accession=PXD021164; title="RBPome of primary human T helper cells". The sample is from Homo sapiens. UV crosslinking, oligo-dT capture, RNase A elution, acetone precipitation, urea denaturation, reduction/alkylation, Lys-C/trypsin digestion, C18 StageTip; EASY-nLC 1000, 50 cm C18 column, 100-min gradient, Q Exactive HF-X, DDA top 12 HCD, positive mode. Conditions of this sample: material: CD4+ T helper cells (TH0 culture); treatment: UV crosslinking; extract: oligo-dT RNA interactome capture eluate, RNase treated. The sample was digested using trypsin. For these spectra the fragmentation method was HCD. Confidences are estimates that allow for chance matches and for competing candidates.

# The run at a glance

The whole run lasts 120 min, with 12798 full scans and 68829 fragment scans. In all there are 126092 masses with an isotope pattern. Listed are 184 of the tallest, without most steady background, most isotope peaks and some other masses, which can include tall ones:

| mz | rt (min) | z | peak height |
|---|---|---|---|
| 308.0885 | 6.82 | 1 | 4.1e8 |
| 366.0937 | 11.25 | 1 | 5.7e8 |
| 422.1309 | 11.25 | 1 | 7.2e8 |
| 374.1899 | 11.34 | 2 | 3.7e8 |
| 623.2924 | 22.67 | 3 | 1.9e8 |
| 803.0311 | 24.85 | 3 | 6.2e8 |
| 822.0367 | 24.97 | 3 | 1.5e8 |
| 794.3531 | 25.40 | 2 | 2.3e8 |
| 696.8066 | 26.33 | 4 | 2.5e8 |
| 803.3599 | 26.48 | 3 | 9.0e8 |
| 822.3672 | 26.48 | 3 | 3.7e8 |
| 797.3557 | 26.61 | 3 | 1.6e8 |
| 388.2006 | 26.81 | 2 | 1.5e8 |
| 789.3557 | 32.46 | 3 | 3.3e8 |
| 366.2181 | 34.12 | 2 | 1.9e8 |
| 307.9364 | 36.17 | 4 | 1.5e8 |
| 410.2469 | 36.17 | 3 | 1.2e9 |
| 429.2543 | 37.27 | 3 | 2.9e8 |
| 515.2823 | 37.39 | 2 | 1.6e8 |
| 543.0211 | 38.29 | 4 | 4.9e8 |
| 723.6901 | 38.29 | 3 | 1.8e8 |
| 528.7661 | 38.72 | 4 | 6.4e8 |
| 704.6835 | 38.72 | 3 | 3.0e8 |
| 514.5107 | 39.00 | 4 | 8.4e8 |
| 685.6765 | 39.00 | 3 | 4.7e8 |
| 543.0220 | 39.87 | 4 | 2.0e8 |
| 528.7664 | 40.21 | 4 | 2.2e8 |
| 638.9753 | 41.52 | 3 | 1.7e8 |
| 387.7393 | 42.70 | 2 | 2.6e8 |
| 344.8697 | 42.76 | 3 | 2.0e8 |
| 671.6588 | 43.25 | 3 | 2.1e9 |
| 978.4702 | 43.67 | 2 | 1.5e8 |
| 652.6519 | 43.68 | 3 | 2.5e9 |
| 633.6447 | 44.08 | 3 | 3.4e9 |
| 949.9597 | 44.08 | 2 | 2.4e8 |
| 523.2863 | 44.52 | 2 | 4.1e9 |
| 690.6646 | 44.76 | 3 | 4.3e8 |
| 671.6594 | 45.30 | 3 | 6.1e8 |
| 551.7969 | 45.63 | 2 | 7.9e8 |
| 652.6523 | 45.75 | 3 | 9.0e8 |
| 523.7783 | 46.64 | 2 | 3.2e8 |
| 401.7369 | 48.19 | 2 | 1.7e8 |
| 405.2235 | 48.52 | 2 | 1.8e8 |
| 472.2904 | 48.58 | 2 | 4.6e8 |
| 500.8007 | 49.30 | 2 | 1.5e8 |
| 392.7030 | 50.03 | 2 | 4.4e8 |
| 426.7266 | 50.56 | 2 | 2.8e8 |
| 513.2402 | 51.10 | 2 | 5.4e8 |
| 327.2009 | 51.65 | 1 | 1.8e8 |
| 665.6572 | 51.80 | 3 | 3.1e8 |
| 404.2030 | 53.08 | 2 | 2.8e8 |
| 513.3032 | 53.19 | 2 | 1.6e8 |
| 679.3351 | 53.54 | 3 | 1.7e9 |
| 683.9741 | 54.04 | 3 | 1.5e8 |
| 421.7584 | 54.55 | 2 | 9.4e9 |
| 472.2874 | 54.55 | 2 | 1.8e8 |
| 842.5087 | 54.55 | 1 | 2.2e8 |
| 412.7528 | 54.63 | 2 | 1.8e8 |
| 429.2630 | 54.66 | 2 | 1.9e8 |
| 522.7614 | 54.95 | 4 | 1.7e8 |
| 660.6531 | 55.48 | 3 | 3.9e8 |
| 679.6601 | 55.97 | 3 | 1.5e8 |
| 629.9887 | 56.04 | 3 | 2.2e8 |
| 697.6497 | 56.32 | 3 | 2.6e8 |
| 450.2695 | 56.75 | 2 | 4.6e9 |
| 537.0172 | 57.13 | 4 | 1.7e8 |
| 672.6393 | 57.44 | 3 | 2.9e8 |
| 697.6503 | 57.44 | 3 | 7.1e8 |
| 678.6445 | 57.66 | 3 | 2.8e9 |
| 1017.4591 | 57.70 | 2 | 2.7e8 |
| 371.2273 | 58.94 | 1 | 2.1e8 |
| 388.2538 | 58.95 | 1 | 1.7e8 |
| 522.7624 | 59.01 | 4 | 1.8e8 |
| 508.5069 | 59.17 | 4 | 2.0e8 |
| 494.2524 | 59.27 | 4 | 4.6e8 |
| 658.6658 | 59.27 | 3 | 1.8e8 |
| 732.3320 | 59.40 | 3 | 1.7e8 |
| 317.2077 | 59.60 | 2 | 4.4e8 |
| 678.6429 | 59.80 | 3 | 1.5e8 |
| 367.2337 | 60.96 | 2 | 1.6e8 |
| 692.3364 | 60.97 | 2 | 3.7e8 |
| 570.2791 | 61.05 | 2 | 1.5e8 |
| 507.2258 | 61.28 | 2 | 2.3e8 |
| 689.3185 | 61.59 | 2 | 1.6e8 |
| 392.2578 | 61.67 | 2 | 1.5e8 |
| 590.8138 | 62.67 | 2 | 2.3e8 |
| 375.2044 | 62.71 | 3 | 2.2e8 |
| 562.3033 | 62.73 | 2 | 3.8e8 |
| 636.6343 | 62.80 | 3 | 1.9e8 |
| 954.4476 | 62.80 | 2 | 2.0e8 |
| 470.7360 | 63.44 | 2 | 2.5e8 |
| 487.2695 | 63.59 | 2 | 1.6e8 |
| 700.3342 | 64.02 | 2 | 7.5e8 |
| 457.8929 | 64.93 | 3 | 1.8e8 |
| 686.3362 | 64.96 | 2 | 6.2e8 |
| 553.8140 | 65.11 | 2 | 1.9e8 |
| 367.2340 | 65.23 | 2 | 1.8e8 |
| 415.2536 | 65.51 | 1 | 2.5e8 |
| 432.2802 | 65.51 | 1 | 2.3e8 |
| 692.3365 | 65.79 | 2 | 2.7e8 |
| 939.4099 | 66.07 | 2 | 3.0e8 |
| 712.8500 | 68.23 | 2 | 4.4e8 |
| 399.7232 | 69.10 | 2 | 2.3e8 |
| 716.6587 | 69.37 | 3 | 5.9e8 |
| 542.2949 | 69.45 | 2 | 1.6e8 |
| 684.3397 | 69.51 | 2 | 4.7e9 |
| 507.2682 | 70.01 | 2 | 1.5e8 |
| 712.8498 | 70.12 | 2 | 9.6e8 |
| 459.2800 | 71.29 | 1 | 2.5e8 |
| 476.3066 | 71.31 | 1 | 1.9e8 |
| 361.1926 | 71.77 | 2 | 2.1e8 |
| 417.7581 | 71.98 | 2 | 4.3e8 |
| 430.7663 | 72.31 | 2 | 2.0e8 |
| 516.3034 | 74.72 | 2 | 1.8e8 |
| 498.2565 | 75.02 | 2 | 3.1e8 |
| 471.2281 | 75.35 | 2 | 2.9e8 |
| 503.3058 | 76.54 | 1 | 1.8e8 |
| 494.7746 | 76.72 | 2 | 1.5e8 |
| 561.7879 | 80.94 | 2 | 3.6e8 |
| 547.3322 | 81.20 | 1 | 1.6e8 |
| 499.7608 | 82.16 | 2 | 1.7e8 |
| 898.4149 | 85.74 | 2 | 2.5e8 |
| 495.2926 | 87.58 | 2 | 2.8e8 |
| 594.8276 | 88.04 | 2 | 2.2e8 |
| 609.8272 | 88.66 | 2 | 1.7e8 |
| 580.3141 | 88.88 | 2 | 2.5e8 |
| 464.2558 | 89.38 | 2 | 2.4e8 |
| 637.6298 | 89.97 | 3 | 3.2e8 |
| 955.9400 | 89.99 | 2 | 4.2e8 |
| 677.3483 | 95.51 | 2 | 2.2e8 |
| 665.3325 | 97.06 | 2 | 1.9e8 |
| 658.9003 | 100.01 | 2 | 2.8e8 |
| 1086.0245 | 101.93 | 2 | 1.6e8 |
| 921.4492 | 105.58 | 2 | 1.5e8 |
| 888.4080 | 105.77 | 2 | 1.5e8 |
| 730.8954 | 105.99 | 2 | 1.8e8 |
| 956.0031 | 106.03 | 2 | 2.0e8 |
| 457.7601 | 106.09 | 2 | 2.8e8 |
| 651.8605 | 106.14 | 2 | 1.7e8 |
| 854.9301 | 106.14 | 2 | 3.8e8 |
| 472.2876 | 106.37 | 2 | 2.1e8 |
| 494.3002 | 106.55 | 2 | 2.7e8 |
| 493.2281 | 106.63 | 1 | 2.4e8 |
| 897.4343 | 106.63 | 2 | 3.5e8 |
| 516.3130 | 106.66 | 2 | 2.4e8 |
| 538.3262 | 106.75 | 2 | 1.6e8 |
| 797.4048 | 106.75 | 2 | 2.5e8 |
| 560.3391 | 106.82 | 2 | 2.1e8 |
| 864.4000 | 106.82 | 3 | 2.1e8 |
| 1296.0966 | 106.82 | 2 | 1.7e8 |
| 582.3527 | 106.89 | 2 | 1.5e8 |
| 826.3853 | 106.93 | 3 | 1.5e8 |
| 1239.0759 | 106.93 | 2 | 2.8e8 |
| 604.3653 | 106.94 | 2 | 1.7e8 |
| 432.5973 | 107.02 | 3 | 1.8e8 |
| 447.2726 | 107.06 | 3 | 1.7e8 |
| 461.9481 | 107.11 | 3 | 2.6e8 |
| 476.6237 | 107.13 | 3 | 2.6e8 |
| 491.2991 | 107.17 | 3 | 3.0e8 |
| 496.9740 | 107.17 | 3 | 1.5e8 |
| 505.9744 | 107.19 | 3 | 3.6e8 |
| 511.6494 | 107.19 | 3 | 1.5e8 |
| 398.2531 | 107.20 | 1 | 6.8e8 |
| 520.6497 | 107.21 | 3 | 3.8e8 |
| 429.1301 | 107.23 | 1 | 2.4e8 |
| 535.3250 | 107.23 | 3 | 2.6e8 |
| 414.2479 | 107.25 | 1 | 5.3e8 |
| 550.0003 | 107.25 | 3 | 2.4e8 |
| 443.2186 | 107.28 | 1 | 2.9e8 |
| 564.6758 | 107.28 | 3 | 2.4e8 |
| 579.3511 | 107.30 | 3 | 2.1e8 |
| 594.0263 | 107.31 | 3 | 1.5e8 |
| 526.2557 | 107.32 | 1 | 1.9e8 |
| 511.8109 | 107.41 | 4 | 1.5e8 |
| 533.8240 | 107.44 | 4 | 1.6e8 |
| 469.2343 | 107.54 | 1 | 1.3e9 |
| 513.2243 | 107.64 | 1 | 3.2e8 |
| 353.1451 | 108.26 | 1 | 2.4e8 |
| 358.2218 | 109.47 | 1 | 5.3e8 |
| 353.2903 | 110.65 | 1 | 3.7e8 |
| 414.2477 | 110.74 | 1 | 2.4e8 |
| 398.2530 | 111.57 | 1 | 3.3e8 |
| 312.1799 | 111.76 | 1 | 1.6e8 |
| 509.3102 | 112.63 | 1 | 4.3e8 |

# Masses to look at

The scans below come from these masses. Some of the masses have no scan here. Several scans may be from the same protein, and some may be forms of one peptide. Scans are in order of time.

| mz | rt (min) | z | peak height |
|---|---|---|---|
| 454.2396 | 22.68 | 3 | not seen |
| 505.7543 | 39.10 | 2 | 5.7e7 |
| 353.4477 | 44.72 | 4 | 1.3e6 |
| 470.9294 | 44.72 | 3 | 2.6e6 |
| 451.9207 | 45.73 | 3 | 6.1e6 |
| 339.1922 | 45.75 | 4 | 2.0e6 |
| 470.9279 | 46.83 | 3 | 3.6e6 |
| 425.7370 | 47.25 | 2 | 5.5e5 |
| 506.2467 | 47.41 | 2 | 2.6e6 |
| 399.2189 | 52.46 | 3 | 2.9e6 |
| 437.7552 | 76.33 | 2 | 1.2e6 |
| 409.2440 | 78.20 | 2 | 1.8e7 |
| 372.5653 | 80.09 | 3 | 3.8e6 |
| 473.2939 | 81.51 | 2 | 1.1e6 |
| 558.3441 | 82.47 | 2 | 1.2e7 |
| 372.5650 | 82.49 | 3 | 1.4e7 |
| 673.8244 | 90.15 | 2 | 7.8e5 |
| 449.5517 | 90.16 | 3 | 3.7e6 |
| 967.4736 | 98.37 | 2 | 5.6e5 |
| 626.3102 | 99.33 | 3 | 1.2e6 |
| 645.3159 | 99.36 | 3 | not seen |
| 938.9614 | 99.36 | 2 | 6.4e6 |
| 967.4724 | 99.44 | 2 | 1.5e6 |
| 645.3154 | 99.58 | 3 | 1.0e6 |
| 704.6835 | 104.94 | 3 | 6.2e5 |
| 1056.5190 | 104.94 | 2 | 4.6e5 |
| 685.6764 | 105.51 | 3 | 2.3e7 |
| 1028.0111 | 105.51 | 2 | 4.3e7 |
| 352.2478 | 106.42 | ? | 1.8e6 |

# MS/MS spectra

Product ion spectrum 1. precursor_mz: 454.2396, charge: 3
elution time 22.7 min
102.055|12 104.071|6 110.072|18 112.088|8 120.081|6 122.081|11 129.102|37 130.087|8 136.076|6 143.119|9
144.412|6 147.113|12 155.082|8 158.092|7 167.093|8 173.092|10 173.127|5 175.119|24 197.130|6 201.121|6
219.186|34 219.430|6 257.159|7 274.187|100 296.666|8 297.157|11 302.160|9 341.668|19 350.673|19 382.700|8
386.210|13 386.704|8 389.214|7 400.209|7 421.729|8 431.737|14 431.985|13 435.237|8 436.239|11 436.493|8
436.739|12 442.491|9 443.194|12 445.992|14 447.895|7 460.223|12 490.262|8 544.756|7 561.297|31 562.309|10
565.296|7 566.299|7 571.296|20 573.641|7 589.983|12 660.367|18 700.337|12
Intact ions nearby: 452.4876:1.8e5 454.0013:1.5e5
Leading candidate: DRNGKEVATDVR picked at isotope +1
Estimated confidence: almost certain
Peaks accounted for: 102.055 = imm. E; 112.088 = imm. R-NH3; 155.082 = int(AT-H2O); 158.092 = y1-NH3; 173.092 = int(AT); 175.119 = y1; 257.159 = y2-NH3; 274.187 = y2; 341.668 = b6-H2O++; 350.673 = b6++; 389.214 = y3; 400.209 = b7++; 490.262 = y4; 561.297 = y5; 571.296 = b5; 660.367 = y6; 700.337 = b6

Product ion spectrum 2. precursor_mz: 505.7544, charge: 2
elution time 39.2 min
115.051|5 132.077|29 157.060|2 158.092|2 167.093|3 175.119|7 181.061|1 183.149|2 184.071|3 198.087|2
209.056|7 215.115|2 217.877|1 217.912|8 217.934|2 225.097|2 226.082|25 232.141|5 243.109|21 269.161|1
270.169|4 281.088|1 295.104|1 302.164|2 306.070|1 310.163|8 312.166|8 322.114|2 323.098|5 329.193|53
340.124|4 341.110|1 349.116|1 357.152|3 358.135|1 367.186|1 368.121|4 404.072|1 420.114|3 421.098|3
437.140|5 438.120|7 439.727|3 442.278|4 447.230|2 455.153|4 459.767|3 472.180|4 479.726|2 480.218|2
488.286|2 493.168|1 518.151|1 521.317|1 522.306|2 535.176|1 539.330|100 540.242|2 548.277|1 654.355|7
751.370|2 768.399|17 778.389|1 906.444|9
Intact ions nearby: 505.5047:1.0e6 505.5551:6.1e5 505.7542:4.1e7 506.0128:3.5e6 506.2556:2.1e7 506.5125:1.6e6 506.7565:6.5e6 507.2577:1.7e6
Leading candidate: NQNDPLPGR
Estimated confidence: almost certain
Peaks accounted for: 158.092 = y1-NH3; 175.119 = y1; 215.115 = a2; 225.097 = b2-H2O; 226.082 = b2-NH3; 232.141 = y2; 243.109 = b2; 270.169 = y5++; 312.166 = y3-NH3; 329.193 = y3; 340.124 = b3-NH3; 357.152 = b3; 358.135 = int(QND); 439.727 = y8-H2O++; 442.278 = y4; 455.153 = b4-NH3; 472.180 = b4; 522.306 = y5-NH3; 539.330 = y5; 654.355 = y6; 751.370 = y7-NH3; 768.399 = y7

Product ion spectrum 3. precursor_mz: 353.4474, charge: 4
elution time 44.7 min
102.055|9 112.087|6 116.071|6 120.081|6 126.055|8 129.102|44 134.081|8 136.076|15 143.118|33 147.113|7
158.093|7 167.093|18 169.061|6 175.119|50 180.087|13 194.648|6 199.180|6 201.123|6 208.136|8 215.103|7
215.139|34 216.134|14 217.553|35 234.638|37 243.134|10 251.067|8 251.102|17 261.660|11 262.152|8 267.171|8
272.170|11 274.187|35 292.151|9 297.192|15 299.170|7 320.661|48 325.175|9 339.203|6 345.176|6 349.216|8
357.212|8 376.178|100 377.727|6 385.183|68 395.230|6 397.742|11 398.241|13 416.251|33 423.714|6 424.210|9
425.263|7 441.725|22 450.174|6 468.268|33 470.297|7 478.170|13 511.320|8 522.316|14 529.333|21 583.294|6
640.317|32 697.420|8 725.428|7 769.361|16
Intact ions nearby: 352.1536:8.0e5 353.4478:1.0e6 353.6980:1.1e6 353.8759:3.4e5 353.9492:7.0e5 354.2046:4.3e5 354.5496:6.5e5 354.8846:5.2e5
Leading candidate: SKVTLLEGDH(cam)VR
Estimated confidence: highly likely
Peaks accounted for: 102.055 = imm. E; 112.087 = imm. R-NH3; 158.093 = y1-NH3; 175.119 = y1; 201.123 = int(VT); 215.139 = int(TL); 216.134 = b2; 234.638 = y3++; 243.134 = int(LE); 274.187 = y2; 292.151 = y4++; 297.192 = b3-H2O; 320.661 = y5++; 376.178 = y6-H2O++; 385.183 = y6++; 398.241 = b4-H2O; 416.251 = b4; 441.725 = y7++; 468.268 = y3; 511.320 = b5-H2O; 529.333 = b5; 583.294 = y4; 640.317 = y5; 769.361 = y6

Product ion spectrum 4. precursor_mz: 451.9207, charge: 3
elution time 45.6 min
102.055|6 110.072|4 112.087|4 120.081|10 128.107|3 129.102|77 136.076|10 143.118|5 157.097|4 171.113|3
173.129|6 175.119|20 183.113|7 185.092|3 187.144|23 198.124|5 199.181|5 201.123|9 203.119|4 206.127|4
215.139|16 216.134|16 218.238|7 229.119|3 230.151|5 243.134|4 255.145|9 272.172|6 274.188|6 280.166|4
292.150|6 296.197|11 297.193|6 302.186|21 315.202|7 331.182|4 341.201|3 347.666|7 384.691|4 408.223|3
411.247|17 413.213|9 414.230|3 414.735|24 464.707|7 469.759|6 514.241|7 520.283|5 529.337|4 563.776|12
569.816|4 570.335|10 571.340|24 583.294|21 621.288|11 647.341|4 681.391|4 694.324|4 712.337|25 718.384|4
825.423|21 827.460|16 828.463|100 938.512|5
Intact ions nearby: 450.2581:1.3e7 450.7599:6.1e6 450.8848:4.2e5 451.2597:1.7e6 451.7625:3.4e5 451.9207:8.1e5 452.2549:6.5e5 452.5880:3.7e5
Against scan 3, the neutral mass is about 57.02 Da lighter. The peaks in common include scan 3's b2, b5, y1 and y2. Moved by the same mass, divided by the ion's charge: scan 3's y3 to 411.247, y3++ to 206.127, y5 to 583.294, y5++ to 292.150, y6 to 712.337.
Leading candidate: SKVTLLEGDHVR
Estimated confidence: almost certain
Peaks accounted for: 102.055 = imm. E; 110.072 = imm. H; 112.087 = imm. R-NH3; 175.119 = y1; 198.124 = b2-H2O; 206.127 = y3++; 216.134 = b2; 274.188 = y2; 292.150 = y5++; 297.193 = b3-H2O; 315.202 = b3; 347.666 = y6-H2O++; 411.247 = y3; 413.213 = y7++; 469.759 = y8++; 520.283 = y9++; 529.337 = b5; 569.816 = y10++; 583.294 = y5; 694.324 = y6-H2O; 712.337 = y6; 825.423 = y7; 938.512 = y8

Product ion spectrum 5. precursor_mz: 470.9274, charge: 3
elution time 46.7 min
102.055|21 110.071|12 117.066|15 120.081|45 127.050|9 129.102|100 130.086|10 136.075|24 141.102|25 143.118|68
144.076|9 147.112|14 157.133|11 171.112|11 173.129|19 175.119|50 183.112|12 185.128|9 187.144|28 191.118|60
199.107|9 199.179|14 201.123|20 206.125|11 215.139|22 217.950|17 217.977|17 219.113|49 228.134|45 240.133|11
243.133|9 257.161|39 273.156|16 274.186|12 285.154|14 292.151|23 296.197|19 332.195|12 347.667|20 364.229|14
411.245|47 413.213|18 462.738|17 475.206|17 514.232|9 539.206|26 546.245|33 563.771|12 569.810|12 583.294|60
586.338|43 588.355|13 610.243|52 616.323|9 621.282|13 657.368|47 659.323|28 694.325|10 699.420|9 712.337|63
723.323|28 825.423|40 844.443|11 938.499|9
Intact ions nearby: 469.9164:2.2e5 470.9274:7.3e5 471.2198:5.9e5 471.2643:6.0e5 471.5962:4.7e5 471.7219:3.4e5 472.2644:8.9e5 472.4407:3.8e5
Against scan 4, this peptide measures about 57.02 Da heavier. The peaks in common include that scan's y3++, y5, y5++, y6, y7, y7++, y8 and y10++. Shifted by that mass: that scan's b2 to 273.156.
Leading candidate: (cam)-SKVTLLEGDHVR
Estimated confidence: about even
Not ruled out: SK(cam)VTLLEGDHVR (less likely)
Peaks accounted for, assuming the first: 102.055 = imm. E; 110.071 = imm. H; 117.066 = a1; 175.119 = y1; 206.125 = y3++; 228.134 = b4-H2O++; 257.161 = y2-NH3; 273.156 = b2; 274.186 = y2; 292.151 = y5++; 347.667 = y6-H2O++; 411.245 = y3; 413.213 = y7++; 569.810 = y10++; 583.294 = y5; 694.325 = y6-H2O; 712.337 = y6; 825.423 = y7; 938.499 = y8

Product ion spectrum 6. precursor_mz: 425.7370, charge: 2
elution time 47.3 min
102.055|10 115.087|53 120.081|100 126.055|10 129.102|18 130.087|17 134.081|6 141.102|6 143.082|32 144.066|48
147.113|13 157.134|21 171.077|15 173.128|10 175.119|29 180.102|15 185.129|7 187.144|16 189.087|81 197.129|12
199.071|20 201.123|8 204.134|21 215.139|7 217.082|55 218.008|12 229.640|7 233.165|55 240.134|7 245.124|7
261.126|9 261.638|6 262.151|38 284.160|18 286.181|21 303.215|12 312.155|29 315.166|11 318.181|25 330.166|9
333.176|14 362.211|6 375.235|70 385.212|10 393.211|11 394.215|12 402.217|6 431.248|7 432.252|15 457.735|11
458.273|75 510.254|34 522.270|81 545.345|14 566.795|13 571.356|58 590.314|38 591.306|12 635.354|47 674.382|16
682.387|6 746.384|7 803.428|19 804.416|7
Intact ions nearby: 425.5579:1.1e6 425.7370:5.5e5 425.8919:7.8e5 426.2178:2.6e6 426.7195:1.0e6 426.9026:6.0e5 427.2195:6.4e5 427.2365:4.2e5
Leading candidate: FLGTVE(cam)K
Estimated confidence: more likely than not
Peaks accounted for: 120.081 = imm. F; 129.102 = y1-H2O; 130.087 = y1-NH3; 147.113 = y1; 233.165 = a2; 315.166 = y2-H2O; 318.181 = b3; 333.176 = y2; 590.314 = y5

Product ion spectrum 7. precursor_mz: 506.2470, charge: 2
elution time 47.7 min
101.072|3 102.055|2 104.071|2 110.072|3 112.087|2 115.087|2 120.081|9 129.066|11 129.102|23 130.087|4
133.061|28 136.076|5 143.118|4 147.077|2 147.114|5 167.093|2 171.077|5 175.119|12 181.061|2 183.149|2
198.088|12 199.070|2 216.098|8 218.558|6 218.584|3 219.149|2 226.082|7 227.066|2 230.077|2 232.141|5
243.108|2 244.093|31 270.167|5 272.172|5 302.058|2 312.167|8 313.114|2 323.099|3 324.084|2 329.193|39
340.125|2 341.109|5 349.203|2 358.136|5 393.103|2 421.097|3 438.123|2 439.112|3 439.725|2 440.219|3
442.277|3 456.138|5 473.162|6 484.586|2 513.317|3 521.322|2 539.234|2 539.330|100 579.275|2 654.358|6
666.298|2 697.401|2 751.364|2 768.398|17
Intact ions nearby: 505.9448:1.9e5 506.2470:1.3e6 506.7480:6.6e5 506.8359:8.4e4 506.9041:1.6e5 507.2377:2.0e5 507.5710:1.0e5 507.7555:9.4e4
Relative to scan 2, the neutral mass is about 0.99 Da heavier. Shared peaks include that scan's y1, y2, y3, y4, y5, y5++, y6 and y7. Shifted by that mass: scan 2's b2 to 244.093, b3 to 358.136, b4 to 473.162.
Leading candidate: N(deam)QNDPLPGR
Estimated confidence: more likely than not
Not ruled out: NQ(deam)NDPLPGR (less likely)
Peaks accounted for, assuming the first: 101.072 = imm. Q; 112.087 = imm. R-NH3; 175.119 = y1; 216.098 = a2; 226.082 = b2-H2O; 227.066 = b2-NH3; 230.077 = int(ND); 232.141 = y2; 243.108 = int(QN); 244.093 = b2; 270.167 = y5++; 312.167 = y3-NH3; 329.193 = y3; 340.125 = b3-H2O; 341.109 = b3-NH3; 358.136 = b3; 439.725 = y8-H2O++; 440.219 = y8-NH3++; 442.277 = y4; 456.138 = b4-NH3; 473.162 = b4; 539.330 = y5; 654.358 = y6; 768.398 = y7

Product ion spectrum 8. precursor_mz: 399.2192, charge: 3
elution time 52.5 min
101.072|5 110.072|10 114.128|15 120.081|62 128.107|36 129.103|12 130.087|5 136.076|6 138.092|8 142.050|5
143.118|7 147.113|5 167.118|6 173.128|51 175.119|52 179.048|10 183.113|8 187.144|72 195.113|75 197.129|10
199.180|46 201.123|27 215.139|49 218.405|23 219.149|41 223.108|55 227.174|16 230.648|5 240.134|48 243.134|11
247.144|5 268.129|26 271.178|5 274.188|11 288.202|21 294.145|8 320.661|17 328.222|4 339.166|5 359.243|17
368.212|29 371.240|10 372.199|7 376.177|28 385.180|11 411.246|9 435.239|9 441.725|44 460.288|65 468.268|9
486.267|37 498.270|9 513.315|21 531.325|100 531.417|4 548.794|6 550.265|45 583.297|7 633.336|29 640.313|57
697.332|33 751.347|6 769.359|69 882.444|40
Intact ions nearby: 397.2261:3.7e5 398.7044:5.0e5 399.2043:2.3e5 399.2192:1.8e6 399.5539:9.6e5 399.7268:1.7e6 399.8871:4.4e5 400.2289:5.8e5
Against scan 3, this peptide measures about 215.12 Da lighter. Shared peaks include that scan's y2, y3, y4, y5, y5++, y6, y6++ and y7++. Shifted by that mass: scan 3's b4 to 201.123 (b2 here).
Leading candidate: VTLLEGDH(cam)VR
Estimated confidence: about even
Not ruled out: VTLLEGD(cam)HVR (less likely)
Peaks accounted for, assuming the first: 110.072 = imm. H; 173.128 = a2; 175.119 = y1; 183.113 = b2-H2O; 201.123 = b2; 274.188 = y2; 320.661 = y5++; 328.222 = int(TLL); 376.177 = y6-H2O++; 385.180 = y6++; 441.725 = y7++; 468.268 = y3; 498.270 = y8++; 548.794 = y9++; 583.297 = y4; 640.313 = y5; 751.347 = y6-H2O; 769.359 = y6; 882.444 = y7

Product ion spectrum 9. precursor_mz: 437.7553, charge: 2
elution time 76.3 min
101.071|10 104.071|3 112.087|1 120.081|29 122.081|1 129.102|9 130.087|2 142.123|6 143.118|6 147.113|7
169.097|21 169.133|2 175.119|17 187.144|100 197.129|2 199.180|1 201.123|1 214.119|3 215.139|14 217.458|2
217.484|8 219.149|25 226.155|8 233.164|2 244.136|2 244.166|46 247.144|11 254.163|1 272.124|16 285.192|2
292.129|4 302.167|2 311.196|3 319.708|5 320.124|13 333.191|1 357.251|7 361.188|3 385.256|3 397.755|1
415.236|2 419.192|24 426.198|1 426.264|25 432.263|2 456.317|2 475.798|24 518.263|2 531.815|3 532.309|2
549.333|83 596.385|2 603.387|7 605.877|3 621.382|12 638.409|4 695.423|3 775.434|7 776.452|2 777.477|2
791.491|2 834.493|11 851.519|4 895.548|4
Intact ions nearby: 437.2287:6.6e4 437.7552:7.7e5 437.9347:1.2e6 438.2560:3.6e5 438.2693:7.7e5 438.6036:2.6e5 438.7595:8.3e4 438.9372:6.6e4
Leading candidate: VD(cam)FVIPK
Estimated confidence: more likely than not
Not ruled out: (cam)-VDFVIPK (less likely)
Peaks accounted for, assuming the first: 120.081 = imm. F; 129.102 = y1-H2O; 130.087 = y1-NH3; 147.113 = y1; 226.155 = y2-H2O; 244.166 = y2; 272.124 = b2; 357.251 = y3; 419.192 = b3; 456.317 = y4; 518.263 = b4; 603.387 = y5; 775.434 = y6

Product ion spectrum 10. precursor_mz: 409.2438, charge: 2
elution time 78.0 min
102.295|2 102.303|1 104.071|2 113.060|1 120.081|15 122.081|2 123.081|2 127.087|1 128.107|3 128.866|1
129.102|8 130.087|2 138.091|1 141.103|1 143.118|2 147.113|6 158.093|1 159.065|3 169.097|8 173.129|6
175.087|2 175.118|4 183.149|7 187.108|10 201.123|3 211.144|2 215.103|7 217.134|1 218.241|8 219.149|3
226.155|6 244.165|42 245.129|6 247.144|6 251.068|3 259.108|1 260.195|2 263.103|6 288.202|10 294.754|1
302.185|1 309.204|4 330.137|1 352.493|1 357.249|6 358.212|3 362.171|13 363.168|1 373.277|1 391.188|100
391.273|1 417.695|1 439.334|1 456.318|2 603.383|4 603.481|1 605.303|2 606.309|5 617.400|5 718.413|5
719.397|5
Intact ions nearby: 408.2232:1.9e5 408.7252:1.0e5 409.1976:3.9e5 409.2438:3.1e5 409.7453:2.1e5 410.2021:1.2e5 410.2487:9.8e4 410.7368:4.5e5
Leading candidate: VDFVIPK
Estimated confidence: almost certain
Peaks accounted for: 120.081 = imm. F; 129.102 = y1-H2O; 130.087 = y1-NH3; 147.113 = y1; 187.108 = a2; 215.103 = b2; 226.155 = y2-H2O; 244.165 = y2; 357.249 = y3; 362.171 = b3; 456.318 = y4; 603.383 = y5; 718.413 = y6

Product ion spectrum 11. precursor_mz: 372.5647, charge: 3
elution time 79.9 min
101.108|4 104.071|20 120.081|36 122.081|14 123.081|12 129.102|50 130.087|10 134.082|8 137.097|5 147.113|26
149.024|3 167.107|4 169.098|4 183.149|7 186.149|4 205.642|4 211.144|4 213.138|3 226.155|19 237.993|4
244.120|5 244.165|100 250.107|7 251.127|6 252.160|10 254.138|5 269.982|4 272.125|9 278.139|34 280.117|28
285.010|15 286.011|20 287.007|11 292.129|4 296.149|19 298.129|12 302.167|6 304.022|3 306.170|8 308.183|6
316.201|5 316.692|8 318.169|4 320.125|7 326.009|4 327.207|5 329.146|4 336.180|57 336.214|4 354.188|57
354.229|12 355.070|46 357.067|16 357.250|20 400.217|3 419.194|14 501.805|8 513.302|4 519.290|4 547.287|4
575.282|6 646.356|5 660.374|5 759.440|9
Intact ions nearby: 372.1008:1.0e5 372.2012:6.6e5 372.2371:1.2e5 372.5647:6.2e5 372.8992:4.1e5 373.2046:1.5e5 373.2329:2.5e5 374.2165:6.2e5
Leading candidate: IKVD(cam)FVIPK
Estimated confidence: about even
Not ruled out: (cam)-IKVDFVIPK (less likely); IK(cam)VDFVIPK (less likely)
Peaks accounted for, assuming the first: 101.108 = imm. K; 120.081 = imm. F; 129.102 = y1-H2O; 130.087 = y1-NH3; 147.113 = y1; 226.155 = y2-H2O; 244.165 = y2; 357.250 = y3; 400.217 = int(KVD(cam)); 419.194 = int(VD(cam)F); 501.805 = y8++; 513.302 = b4; 547.287 = int(KVD(cam)F); 660.374 = b5; 759.440 = b6

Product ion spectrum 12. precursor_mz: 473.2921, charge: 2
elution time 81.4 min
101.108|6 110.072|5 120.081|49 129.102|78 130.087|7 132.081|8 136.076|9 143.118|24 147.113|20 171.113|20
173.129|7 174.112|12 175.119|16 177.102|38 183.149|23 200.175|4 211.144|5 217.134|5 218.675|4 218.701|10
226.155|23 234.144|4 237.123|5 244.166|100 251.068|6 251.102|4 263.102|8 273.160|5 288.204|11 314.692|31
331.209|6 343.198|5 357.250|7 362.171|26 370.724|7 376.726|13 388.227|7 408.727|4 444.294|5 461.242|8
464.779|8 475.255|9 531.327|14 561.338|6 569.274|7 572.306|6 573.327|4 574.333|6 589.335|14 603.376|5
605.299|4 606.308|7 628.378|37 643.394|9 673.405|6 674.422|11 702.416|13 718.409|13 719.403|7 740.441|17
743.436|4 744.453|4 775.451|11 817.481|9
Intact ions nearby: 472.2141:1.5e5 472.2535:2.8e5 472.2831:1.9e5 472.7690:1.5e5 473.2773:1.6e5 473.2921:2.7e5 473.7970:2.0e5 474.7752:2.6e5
Compared with scan 10, this peptide measures about 128.10 Da heavier. The peaks in common include that scan's y1, y2, y3 and y6. Moved by the same mass: that scan's b2 to 343.198 (b3 here).
Leading candidate: KVDFVIPK
Estimated confidence: almost certain
Peaks accounted for: 101.108 = a1; 120.081 = imm. F; 129.102 = y1-H2O; 130.087 = y1-NH3; 147.113 = y1; 200.175 = a2; 211.144 = b2-NH3; 226.155 = y2-H2O; 237.123 = b4-NH3++; 244.166 = y2; 343.198 = b3; 357.250 = y3; 362.171 = int(VDF); 461.242 = int(VDFV); 464.779 = parent-NH3++; 475.255 = int(DFVI); 561.338 = a5; 572.306 = b5-NH3; 589.335 = b5; 674.422 = a6; 702.416 = b6; 718.409 = y6; 817.481 = y7

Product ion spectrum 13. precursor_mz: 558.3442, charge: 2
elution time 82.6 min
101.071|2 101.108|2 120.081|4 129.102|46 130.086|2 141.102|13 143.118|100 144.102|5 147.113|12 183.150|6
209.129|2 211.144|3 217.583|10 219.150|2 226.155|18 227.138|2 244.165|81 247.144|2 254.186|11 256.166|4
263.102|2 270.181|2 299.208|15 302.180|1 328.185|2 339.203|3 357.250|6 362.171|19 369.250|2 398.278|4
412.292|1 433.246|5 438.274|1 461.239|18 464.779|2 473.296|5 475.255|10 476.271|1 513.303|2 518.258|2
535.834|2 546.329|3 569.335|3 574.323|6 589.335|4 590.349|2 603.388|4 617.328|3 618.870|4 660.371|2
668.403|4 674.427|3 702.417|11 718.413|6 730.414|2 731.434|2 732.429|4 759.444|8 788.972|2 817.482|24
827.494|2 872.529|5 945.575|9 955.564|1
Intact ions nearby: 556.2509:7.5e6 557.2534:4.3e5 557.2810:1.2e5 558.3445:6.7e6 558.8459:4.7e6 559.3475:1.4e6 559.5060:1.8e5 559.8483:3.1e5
Compared with scan 12, the neutral mass is about 170.10 Da heavier. Shared peaks include scan 12's y1, y2, y3, y6 and y7. Moved by the same mass: that scan's b3 to 513.303 (b4 here), b5 to 759.444 (b6 here), b6 to 872.529 (b7 here).
Leading candidate: (cam)-IKVDFVIPK
Estimated confidence: highly likely
Peaks accounted for: 101.108 = imm. K; 120.081 = imm. F; 129.102 = y1-H2O; 130.086 = y1-NH3; 143.118 = a1; 147.113 = y1; 183.150 = int(IP-CO); 211.144 = int(IP); 219.150 = int(FV-CO); 226.155 = y2-H2O; 227.138 = y2-NH3; 244.165 = y2; 247.144 = int(FV); 263.102 = int(DF); 299.208 = b2; 357.250 = y3; 362.171 = int(VDF); 398.278 = b3; 461.239 = int(VDFV); 464.779 = y8-NH3++; 473.296 = y8++; 475.255 = int(DFVI); 513.303 = b4; 603.388 = y5; 660.371 = b5; 718.413 = y6; 759.444 = b6; 817.482 = y7; 872.529 = b7; 945.575 = y8

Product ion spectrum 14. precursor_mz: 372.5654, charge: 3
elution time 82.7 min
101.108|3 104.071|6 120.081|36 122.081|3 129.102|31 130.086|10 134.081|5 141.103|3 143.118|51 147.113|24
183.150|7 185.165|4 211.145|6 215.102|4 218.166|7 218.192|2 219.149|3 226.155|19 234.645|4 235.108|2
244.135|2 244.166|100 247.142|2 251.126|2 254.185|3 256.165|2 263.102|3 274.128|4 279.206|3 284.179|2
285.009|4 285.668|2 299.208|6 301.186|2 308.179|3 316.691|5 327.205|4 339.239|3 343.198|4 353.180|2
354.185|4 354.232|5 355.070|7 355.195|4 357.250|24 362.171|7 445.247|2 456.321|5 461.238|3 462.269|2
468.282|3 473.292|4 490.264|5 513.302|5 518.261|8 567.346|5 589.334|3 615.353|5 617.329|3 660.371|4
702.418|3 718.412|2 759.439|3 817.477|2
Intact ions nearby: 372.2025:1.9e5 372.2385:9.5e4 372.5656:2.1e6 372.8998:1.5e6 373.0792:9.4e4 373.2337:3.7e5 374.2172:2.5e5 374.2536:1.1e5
The same neutral mass as scan 13, in a different charge state and at about the same time. Shared peaks include scan 13's b5, b6, y1, y2, y3, y6, y7 and y8++.
Leading candidate: (cam)-IKVDFVIPK
Estimated confidence: highly likely
Peaks accounted for: 101.108 = imm. K; 120.081 = imm. F; 129.102 = y1-H2O; 130.086 = y1-NH3; 141.103 = b2-H2O++; 143.118 = a1; 147.113 = y1; 183.150 = int(IP-CO); 211.145 = int(IP); 215.102 = int(VD); 219.149 = int(FV-CO); 226.155 = y2-H2O; 235.108 = int(DF-CO); 244.166 = y2; 247.142 = int(FV); 263.102 = int(DF); 299.208 = b2; 339.239 = y3-H2O; 343.198 = int(KVD); 357.250 = y3; 362.171 = int(VDF); 456.321 = y4; 461.238 = int(VDFV); 473.292 = y8++; 490.264 = int(KVDF); 513.302 = b4; 660.371 = b5; 718.412 = y6; 759.439 = b6; 817.477 = y7

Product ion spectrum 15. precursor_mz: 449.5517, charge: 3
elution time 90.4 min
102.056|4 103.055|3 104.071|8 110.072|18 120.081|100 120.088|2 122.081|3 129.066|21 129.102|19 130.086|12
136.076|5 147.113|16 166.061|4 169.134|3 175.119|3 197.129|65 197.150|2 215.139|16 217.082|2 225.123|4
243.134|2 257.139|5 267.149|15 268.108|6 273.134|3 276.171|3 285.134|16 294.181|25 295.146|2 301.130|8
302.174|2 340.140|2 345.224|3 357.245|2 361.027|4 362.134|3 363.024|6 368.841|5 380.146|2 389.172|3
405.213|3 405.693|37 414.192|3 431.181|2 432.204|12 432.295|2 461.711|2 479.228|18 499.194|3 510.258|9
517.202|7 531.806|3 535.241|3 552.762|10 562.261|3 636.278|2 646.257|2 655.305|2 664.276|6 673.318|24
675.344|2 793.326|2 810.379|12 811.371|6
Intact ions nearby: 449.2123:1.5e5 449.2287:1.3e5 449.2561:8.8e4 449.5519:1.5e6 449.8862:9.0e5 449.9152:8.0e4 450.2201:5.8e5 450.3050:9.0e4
Leading candidate: EIFFHYSEFK
Estimated confidence: almost certain
Peaks accounted for: 102.056 = a1; 110.072 = imm. H; 120.081 = imm. F; 129.102 = y1-H2O; 130.086 = y1-NH3; 136.076 = imm. Y; 147.113 = y1; 215.139 = a2; 217.082 = int(SE); 225.123 = b2-H2O; 243.134 = b2; 257.139 = int(FH-CO); 267.149 = int(FF-CO); 273.134 = int(HY-CO); 276.171 = y2-H2O; 285.134 = int(FH); 294.181 = y2; 295.146 = int(FF); 301.130 = int(HY); 362.134 = int(YSE-H2O); 368.841 = y8+++; 380.146 = int(YSE); 405.213 = y3-H2O; 405.693 = y6++; 432.204 = int(FFH); 479.228 = y7++; 510.258 = y4; 517.202 = int(HYSE); 552.762 = y8++; 655.305 = y5-H2O; 673.318 = y5; 810.379 = y6

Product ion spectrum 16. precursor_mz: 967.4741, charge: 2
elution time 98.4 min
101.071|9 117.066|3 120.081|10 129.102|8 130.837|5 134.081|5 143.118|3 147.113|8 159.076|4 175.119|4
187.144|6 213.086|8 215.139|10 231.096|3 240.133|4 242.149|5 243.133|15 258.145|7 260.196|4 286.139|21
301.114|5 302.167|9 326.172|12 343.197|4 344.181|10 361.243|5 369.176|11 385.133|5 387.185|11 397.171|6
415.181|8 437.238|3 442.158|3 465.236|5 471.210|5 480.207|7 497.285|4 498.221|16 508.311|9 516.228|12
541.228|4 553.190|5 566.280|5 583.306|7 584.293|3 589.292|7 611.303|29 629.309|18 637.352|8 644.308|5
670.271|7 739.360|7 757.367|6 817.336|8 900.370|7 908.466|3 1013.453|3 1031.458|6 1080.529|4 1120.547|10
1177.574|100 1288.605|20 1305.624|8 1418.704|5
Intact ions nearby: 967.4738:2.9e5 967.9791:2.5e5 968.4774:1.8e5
Leading candidate: GDLETLQPGDD(cam)VEFTIK
Estimated confidence: more likely than not
Not ruled out: GDLETLQPGD(cam)DVEFTIK (less likely)
Peaks accounted for, assuming the first: 101.071 = imm. Q; 120.081 = imm. F; 129.102 = y1-H2O; 147.113 = y1; 187.144 = int(TL-CO); 213.086 = int(ET-H2O); 215.139 = int(TL); 231.096 = int(ET); 242.149 = int(LQ); 243.133 = int(LE); 258.145 = a3; 260.196 = y2; 286.139 = b3; 326.172 = int(LET-H2O); 343.197 = int(TLQ); 344.181 = int(LET); 361.243 = y3; 387.185 = a4; 397.171 = b4-H2O; 415.181 = b4; 442.158 = int(PGDD(cam)); 498.221 = b5-H2O; 508.311 = y4; 516.228 = b5; 589.292 = y10++; 611.303 = b6-H2O; 629.309 = b6; 637.352 = y5; 644.308 = y11-H2O++; 739.360 = b7-H2O; 757.367 = b7; 908.466 = y7; 1080.529 = y9; 1177.574 = y10; 1288.605 = y11-NH3; 1305.624 = y11; 1418.704 = y12

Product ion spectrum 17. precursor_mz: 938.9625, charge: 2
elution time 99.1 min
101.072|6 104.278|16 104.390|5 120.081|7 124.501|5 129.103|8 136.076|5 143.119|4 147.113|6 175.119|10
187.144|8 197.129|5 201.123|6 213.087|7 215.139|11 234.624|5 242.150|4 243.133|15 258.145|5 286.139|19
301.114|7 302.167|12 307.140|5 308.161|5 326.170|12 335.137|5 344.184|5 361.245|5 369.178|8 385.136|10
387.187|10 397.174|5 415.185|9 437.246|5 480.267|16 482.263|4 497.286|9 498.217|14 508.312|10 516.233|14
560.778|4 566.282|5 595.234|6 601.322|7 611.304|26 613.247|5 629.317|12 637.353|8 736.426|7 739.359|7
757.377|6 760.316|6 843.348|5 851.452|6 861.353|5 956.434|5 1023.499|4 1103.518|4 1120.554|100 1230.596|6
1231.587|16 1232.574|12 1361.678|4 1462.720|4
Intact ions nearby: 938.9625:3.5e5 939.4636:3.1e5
Leading candidate: GDLETLQPGDDVEFTIK
Estimated confidence: almost certain
Peaks accounted for: 101.072 = imm. Q; 120.081 = imm. F; 129.103 = y1-H2O; 147.113 = y1; 187.144 = int(TL-CO); 197.129 = int(TL-H2O); 215.139 = int(TL); 242.150 = int(LQ); 243.133 = int(LE); 258.145 = a3; 286.139 = b3; 326.170 = int(LET-H2O); 344.184 = int(LET); 361.245 = y3; 385.136 = int(PGDD); 387.187 = a4; 397.174 = b4-H2O; 415.185 = b4; 498.217 = b5-H2O; 508.312 = y4; 516.233 = b5; 560.778 = y10++; 601.322 = a6; 611.304 = b6-H2O; 613.247 = int(PGDDVE); 629.317 = b6; 637.353 = y5; 736.426 = y6; 739.359 = b7-H2O; 757.377 = b7; 851.452 = y7; 1023.499 = y9; 1103.518 = y10-NH3; 1120.554 = y10; 1230.596 = y11-H2O; 1231.587 = y11-NH3; 1361.678 = y12; 1462.720 = y13

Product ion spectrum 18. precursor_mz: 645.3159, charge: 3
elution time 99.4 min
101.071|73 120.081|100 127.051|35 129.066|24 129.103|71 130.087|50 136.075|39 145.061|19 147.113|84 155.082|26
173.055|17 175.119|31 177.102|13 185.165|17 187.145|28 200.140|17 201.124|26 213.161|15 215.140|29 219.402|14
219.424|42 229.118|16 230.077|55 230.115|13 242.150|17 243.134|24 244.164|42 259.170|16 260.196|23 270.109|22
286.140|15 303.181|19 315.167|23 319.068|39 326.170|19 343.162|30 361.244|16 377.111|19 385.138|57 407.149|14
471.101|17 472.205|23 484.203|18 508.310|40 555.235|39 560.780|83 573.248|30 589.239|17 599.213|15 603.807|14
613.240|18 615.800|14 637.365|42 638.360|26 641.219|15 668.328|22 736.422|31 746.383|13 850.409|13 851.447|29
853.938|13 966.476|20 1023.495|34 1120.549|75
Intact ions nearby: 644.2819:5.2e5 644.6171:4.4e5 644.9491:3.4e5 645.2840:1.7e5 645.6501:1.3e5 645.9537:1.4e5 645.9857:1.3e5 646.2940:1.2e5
Leading candidate: (cam)-GDLETLQPGDDVEFTIK
Estimated confidence: about even
Not ruled out: GD(cam)LETLQPGDDVEFTIK (less likely); GDLE(cam)TLQPGDDVEFTIK (less likely)
Peaks accounted for, assuming the first: 101.071 = imm. Q; 120.081 = imm. F; 129.103 = y1-H2O; 130.087 = y1-NH3; 145.061 = int(GD-CO); 147.113 = y1; 155.082 = int(PG); 173.055 = int(GD); 187.145 = int(TL-CO); 201.124 = int(DL-CO); 215.140 = int(TL); 229.118 = int(DL); 230.077 = b2; 242.150 = int(LQ); 243.134 = int(LE); 260.196 = y2; 270.109 = int(PGD); 315.167 = a3; 343.162 = b3; 361.244 = y3; 385.138 = int(PGDD); 472.205 = b4; 484.203 = int(PGDDV); 508.310 = y4; 555.235 = b5-H2O; 560.780 = y10++; 573.248 = b5; 615.800 = y11-H2O++; 637.365 = y5; 668.328 = b6-H2O; 736.422 = y6; 851.447 = y7; 966.476 = y8; 1023.495 = y9; 1120.549 = y10

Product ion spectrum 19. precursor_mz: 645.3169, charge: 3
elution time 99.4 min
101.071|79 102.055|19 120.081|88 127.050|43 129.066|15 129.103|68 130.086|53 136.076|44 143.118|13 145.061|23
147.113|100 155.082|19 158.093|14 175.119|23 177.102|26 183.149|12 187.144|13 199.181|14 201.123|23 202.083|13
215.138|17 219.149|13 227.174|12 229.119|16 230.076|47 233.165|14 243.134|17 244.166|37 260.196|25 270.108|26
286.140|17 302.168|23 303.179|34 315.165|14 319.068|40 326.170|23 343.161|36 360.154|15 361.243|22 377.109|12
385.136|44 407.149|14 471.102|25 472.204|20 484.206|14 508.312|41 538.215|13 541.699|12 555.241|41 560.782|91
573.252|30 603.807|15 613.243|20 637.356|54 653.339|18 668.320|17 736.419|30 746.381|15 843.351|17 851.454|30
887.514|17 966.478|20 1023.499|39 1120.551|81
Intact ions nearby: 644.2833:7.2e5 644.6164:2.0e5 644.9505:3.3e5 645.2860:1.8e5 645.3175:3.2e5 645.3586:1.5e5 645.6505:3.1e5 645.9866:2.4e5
Compared with scan 17, this peptide measures about 57.02 Da heavier. The peaks in common include scan 17's y3, y4, y5, y6, y7, y9, y10 and y10++. Shifted by that mass: scan 17's b3 to 343.161, b4 to 472.204, b5 to 573.252.
Leading candidate: (cam)-GDLETLQPGDDVEFTIK
Estimated confidence: about even
Not ruled out: GD(cam)LETLQPGDDVEFTIK (less likely)
Peaks accounted for, assuming the first: 101.071 = imm. Q; 102.055 = imm. E; 120.081 = imm. F; 129.103 = y1-H2O; 130.086 = y1-NH3; 147.113 = y1; 155.082 = int(PG); 187.144 = int(TL-CO); 201.123 = int(DL-CO); 202.083 = a2; 215.138 = int(TL); 229.119 = int(DL); 230.076 = b2; 243.134 = int(LE); 260.196 = y2; 270.108 = int(PGD); 315.165 = a3; 343.161 = b3; 361.243 = y3; 385.136 = int(PGDD); 472.204 = b4; 484.206 = int(PGDDV); 508.312 = y4; 555.241 = b5-H2O; 560.782 = y10++; 573.252 = b5; 613.243 = int(PGDDVE); 637.356 = y5; 668.320 = b6-H2O; 736.419 = y6; 851.454 = y7; 966.478 = y8; 1023.499 = y9; 1120.551 = y10

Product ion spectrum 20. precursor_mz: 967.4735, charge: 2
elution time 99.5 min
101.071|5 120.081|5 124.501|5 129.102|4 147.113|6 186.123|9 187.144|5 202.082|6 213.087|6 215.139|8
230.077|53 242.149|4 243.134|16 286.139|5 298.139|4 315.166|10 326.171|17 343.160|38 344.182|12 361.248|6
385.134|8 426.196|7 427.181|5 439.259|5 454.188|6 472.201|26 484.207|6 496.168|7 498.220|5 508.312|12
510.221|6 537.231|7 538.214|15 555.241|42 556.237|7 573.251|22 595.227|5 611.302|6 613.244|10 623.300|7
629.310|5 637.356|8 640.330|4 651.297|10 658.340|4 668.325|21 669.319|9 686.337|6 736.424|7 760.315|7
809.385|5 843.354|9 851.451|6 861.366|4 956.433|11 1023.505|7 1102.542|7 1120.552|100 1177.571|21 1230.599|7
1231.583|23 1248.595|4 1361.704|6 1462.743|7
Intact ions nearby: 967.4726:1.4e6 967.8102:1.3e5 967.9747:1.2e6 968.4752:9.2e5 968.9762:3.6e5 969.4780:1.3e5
Relative to scan 17, the neutral mass is about 57.02 Da heavier. The peaks in common include scan 17's y4, y5, y6, y7, y9, y10, y12 and y13. Shifted by that mass: that scan's b3 to 343.160, b4 to 472.201, b5 to 573.251, b6 to 686.337.
Leading candidate: (cam)-GDLETLQPGDDVEFTIK
Estimated confidence: more likely than not
Not ruled out: GD(cam)LETLQPGDDVEFTIK (less likely)
Peaks accounted for, assuming the first: 101.071 = imm. Q; 120.081 = imm. F; 129.102 = y1-H2O; 147.113 = y1; 187.144 = int(TL-CO); 202.082 = a2; 215.139 = int(TL); 230.077 = b2; 242.149 = int(LQ); 243.134 = int(LE); 315.166 = a3; 326.171 = int(LET-H2O); 343.160 = b3; 344.182 = int(LET); 361.248 = y3; 385.134 = int(PGDD); 454.188 = b4-H2O; 472.201 = b4; 484.207 = int(PGDDV); 508.312 = y4; 555.241 = b5-H2O; 573.251 = b5; 613.244 = int(PGDDVE); 637.356 = y5; 658.340 = a6; 668.325 = b6-H2O; 686.337 = b6; 736.424 = y6; 851.451 = y7; 1023.505 = y9; 1102.542 = y10-H2O; 1120.552 = y10; 1230.599 = y11-H2O; 1231.583 = y11-NH3; 1248.595 = y11; 1361.704 = y12; 1462.743 = y13

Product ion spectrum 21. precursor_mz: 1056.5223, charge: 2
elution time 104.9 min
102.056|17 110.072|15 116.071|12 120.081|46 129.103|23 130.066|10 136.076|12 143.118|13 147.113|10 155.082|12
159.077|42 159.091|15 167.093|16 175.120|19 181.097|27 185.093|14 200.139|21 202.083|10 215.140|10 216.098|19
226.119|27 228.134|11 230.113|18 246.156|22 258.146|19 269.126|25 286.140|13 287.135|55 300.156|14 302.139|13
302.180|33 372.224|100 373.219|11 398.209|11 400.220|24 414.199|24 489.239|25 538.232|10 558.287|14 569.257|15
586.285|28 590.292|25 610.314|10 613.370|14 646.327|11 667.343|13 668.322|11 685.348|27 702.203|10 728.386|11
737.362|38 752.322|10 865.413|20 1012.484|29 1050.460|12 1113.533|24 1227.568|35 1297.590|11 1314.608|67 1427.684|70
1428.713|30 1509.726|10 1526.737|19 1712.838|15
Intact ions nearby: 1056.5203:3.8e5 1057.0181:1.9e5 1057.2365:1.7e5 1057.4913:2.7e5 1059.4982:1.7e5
Leading candidate: ATNIE(cam)VLSNTFQFTNEAR
Estimated confidence: highly likely
Peaks accounted for: 102.056 = imm. E; 120.081 = imm. F; 155.082 = b2-H2O; 175.120 = y1; 200.139 = int(NI-CO); 202.083 = int(SN); 216.098 = int(TN); 228.134 = int(NI); 246.156 = y2; 258.146 = int(E(cam)V-CO); 269.126 = b3-H2O; 286.140 = int(E(cam)V); 287.135 = b3; 300.156 = int(IE(cam)); 372.224 = a4; 400.220 = b4; 414.199 = int(NIE(cam)); 489.239 = y4; 558.287 = a5; 569.257 = b5-NH3; 586.285 = b5; 590.292 = y5; 667.343 = b6-H2O; 668.322 = b6-NH3; 685.348 = b6; 737.362 = y6; 865.413 = y7; 1012.484 = y8; 1113.533 = y9; 1227.568 = y10; 1297.590 = y11-NH3; 1314.608 = y11; 1427.684 = y12; 1509.726 = y13-NH3; 1526.737 = y13; 1712.838 = y14

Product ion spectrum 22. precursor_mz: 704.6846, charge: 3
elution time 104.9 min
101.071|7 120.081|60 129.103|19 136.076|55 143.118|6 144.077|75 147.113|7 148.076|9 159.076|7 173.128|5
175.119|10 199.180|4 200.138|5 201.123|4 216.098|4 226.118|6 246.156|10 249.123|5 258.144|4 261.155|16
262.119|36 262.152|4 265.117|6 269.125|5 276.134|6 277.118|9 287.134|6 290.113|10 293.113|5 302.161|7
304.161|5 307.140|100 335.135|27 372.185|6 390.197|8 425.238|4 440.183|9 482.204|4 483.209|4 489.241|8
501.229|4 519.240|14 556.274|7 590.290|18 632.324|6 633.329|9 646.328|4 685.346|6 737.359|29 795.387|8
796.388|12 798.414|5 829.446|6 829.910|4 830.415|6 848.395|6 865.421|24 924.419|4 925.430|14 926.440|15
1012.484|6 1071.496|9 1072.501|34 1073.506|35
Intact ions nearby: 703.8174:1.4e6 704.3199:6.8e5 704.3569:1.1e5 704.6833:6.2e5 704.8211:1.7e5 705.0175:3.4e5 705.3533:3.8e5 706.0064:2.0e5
Leading candidate: ATNIE(cam)VLSNTFQFTNEAR
Estimated confidence: less likely
Peaks accounted for: 101.071 = imm. Q; 120.081 = imm. F; 175.119 = y1; 246.156 = y2; 269.125 = b3-H2O; 287.134 = b3; 489.241 = y4; 590.290 = y5; 685.346 = b6; 737.359 = y6; 848.395 = y7-NH3; 865.421 = y7; 1012.484 = y8

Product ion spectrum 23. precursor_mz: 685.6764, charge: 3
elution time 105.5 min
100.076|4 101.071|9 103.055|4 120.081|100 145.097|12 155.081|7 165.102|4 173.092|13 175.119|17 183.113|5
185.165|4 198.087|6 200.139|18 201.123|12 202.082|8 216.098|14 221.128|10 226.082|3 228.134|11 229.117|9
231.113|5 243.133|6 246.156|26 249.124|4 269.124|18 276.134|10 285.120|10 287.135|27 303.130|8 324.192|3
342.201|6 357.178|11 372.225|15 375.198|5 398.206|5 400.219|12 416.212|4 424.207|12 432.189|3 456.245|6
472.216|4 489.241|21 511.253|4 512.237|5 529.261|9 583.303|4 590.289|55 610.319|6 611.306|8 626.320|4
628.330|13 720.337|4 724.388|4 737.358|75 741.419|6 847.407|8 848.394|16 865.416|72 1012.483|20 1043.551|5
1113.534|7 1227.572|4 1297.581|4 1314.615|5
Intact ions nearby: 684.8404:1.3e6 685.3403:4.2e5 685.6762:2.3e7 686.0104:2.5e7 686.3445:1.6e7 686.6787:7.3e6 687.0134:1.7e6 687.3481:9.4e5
Compared with scan 21, the neutral mass is about 57.02 Da lighter. Shared peaks include that scan's y4, y5, y6, y7, y8, y9, y10 and y11. Shifted by that mass: scan 21's b5 to 529.261, b6 to 628.330.
Leading candidate: ATNIEVLSNTFQFTNEAR
Estimated confidence: almost certain
Peaks accounted for: 101.071 = imm. Q; 120.081 = imm. F; 145.097 = a2; 155.081 = b2-H2O; 173.092 = b2; 175.119 = y1; 183.113 = int(LS-H2O); 198.087 = int(TN-H2O); 200.139 = int(NI-CO); 201.123 = int(LS); 202.082 = int(SN); 216.098 = int(TN); 221.128 = int(TF-CO); 228.134 = int(NI); 229.117 = int(EV); 231.113 = int(TF-H2O); 243.133 = int(IE); 246.156 = y2; 249.124 = int(TF); 269.124 = b3-H2O; 276.134 = int(FQ); 285.120 = int(SNT-H2O); 287.135 = b3; 303.130 = int(SNT); 324.192 = int(IEV-H2O); 342.201 = int(IEV); 357.178 = int(NIE); 372.225 = a4; 375.198 = y3; 400.219 = b4; 416.212 = int(LSNT); 424.207 = y7-H2O++; 456.245 = int(NIEV); 472.216 = y4-NH3; 489.241 = y4; 511.253 = b5-H2O; 512.237 = b5-NH3; 529.261 = b5; 590.289 = y5; 610.319 = b6-H2O; 611.306 = b6-NH3; 628.330 = b6; 720.337 = y6-NH3; 724.388 = b7-NH3; 737.358 = y6; 741.419 = b7; 847.407 = y7-H2O; 848.394 = y7-NH3; 865.416 = y7; 1012.483 = y8; 1113.534 = y9; 1227.572 = y10; 1297.581 = y11-NH3; 1314.615 = y11

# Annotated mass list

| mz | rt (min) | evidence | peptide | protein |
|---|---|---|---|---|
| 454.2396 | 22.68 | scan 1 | DRNGKEVATDVR picked at isotope +1 | CSDE1 |
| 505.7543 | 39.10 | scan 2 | NQNDPLPGR | CSDE1 |
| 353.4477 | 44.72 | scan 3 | SKVTLLEGDH(cam)VR | CSDE1 |
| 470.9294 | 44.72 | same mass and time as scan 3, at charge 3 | SKVTLLEGDH(cam)VR | CSDE1 |
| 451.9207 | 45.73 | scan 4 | SKVTLLEGDHVR | CSDE1 |
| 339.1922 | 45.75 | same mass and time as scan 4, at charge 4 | SKVTLLEGDHVR | CSDE1 |
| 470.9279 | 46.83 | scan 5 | (cam)-SKVTLLEGDHVR (uncertain) | CSDE1, if the peptide is right |
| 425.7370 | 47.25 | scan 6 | FLGTVE(cam)K (uncertain) | CSDE1, if the peptide is right |
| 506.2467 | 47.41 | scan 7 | N(deam)QNDPLPGR (site uncertain) | CSDE1 |
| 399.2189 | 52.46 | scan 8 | VTLLEGDH(cam)VR (uncertain) | CSDE1, if the peptide is right |
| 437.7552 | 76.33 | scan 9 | VD(cam)FVIPK (site uncertain) | CSDE1 |
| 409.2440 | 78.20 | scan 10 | VDFVIPK | CSDE1 |
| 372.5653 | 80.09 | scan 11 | IKVD(cam)FVIPK (only a guess) | CSDE1, if the peptide is right |
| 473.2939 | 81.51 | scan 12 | KVDFVIPK | CSDE1 |
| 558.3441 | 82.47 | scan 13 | (cam)-IKVDFVIPK | CSDE1 |
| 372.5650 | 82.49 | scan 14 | (cam)-IKVDFVIPK | CSDE1 |
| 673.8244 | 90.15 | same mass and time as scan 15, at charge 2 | EIFFHYSEFK | CSDE1 |
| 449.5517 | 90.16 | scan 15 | EIFFHYSEFK | CSDE1 |
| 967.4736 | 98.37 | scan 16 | GDLETLQPGDD(cam)VEFTIK (uncertain) | CSDE1, if the peptide is right |
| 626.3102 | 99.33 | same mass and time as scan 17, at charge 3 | GDLETLQPGDDVEFTIK | CSDE1 |
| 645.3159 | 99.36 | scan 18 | (cam)-GDLETLQPGDDVEFTIK (only a guess) | CSDE1, if the peptide is right |
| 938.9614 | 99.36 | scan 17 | GDLETLQPGDDVEFTIK | CSDE1 |
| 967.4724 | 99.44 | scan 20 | (cam)-GDLETLQPGDDVEFTIK (uncertain) | CSDE1, if the peptide is right |
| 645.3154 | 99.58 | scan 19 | (cam)-GDLETLQPGDDVEFTIK (uncertain) | CSDE1, if the peptide is right |
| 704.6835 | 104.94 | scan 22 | ATNIE(cam)VLSNTFQFTNEAR (only a guess) | CSDE1, if the peptide is right |
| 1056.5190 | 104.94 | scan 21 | ATNIE(cam)VLSNTFQFTNEAR | CSDE1 |
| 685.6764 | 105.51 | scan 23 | ATNIEVLSNTFQFTNEAR | CSDE1 |
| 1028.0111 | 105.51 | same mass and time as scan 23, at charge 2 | ATNIEVLSNTFQFTNEAR | CSDE1 |
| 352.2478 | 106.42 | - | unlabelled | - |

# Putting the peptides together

- Scans 1, 2, 3, 4, 7, 9, 10, 12, 13, 14, 15, 17, 21 and 23: 9 peptides of Cold shock domain-containing protein E1 (CSDE1, O75534). These scans cover residues 208-246, 278-295, 306-317 and 331-348 of its 798 residues. Scans 5, 6, 8, 11, 16, 18, 19, 20 and 22 may belong here too.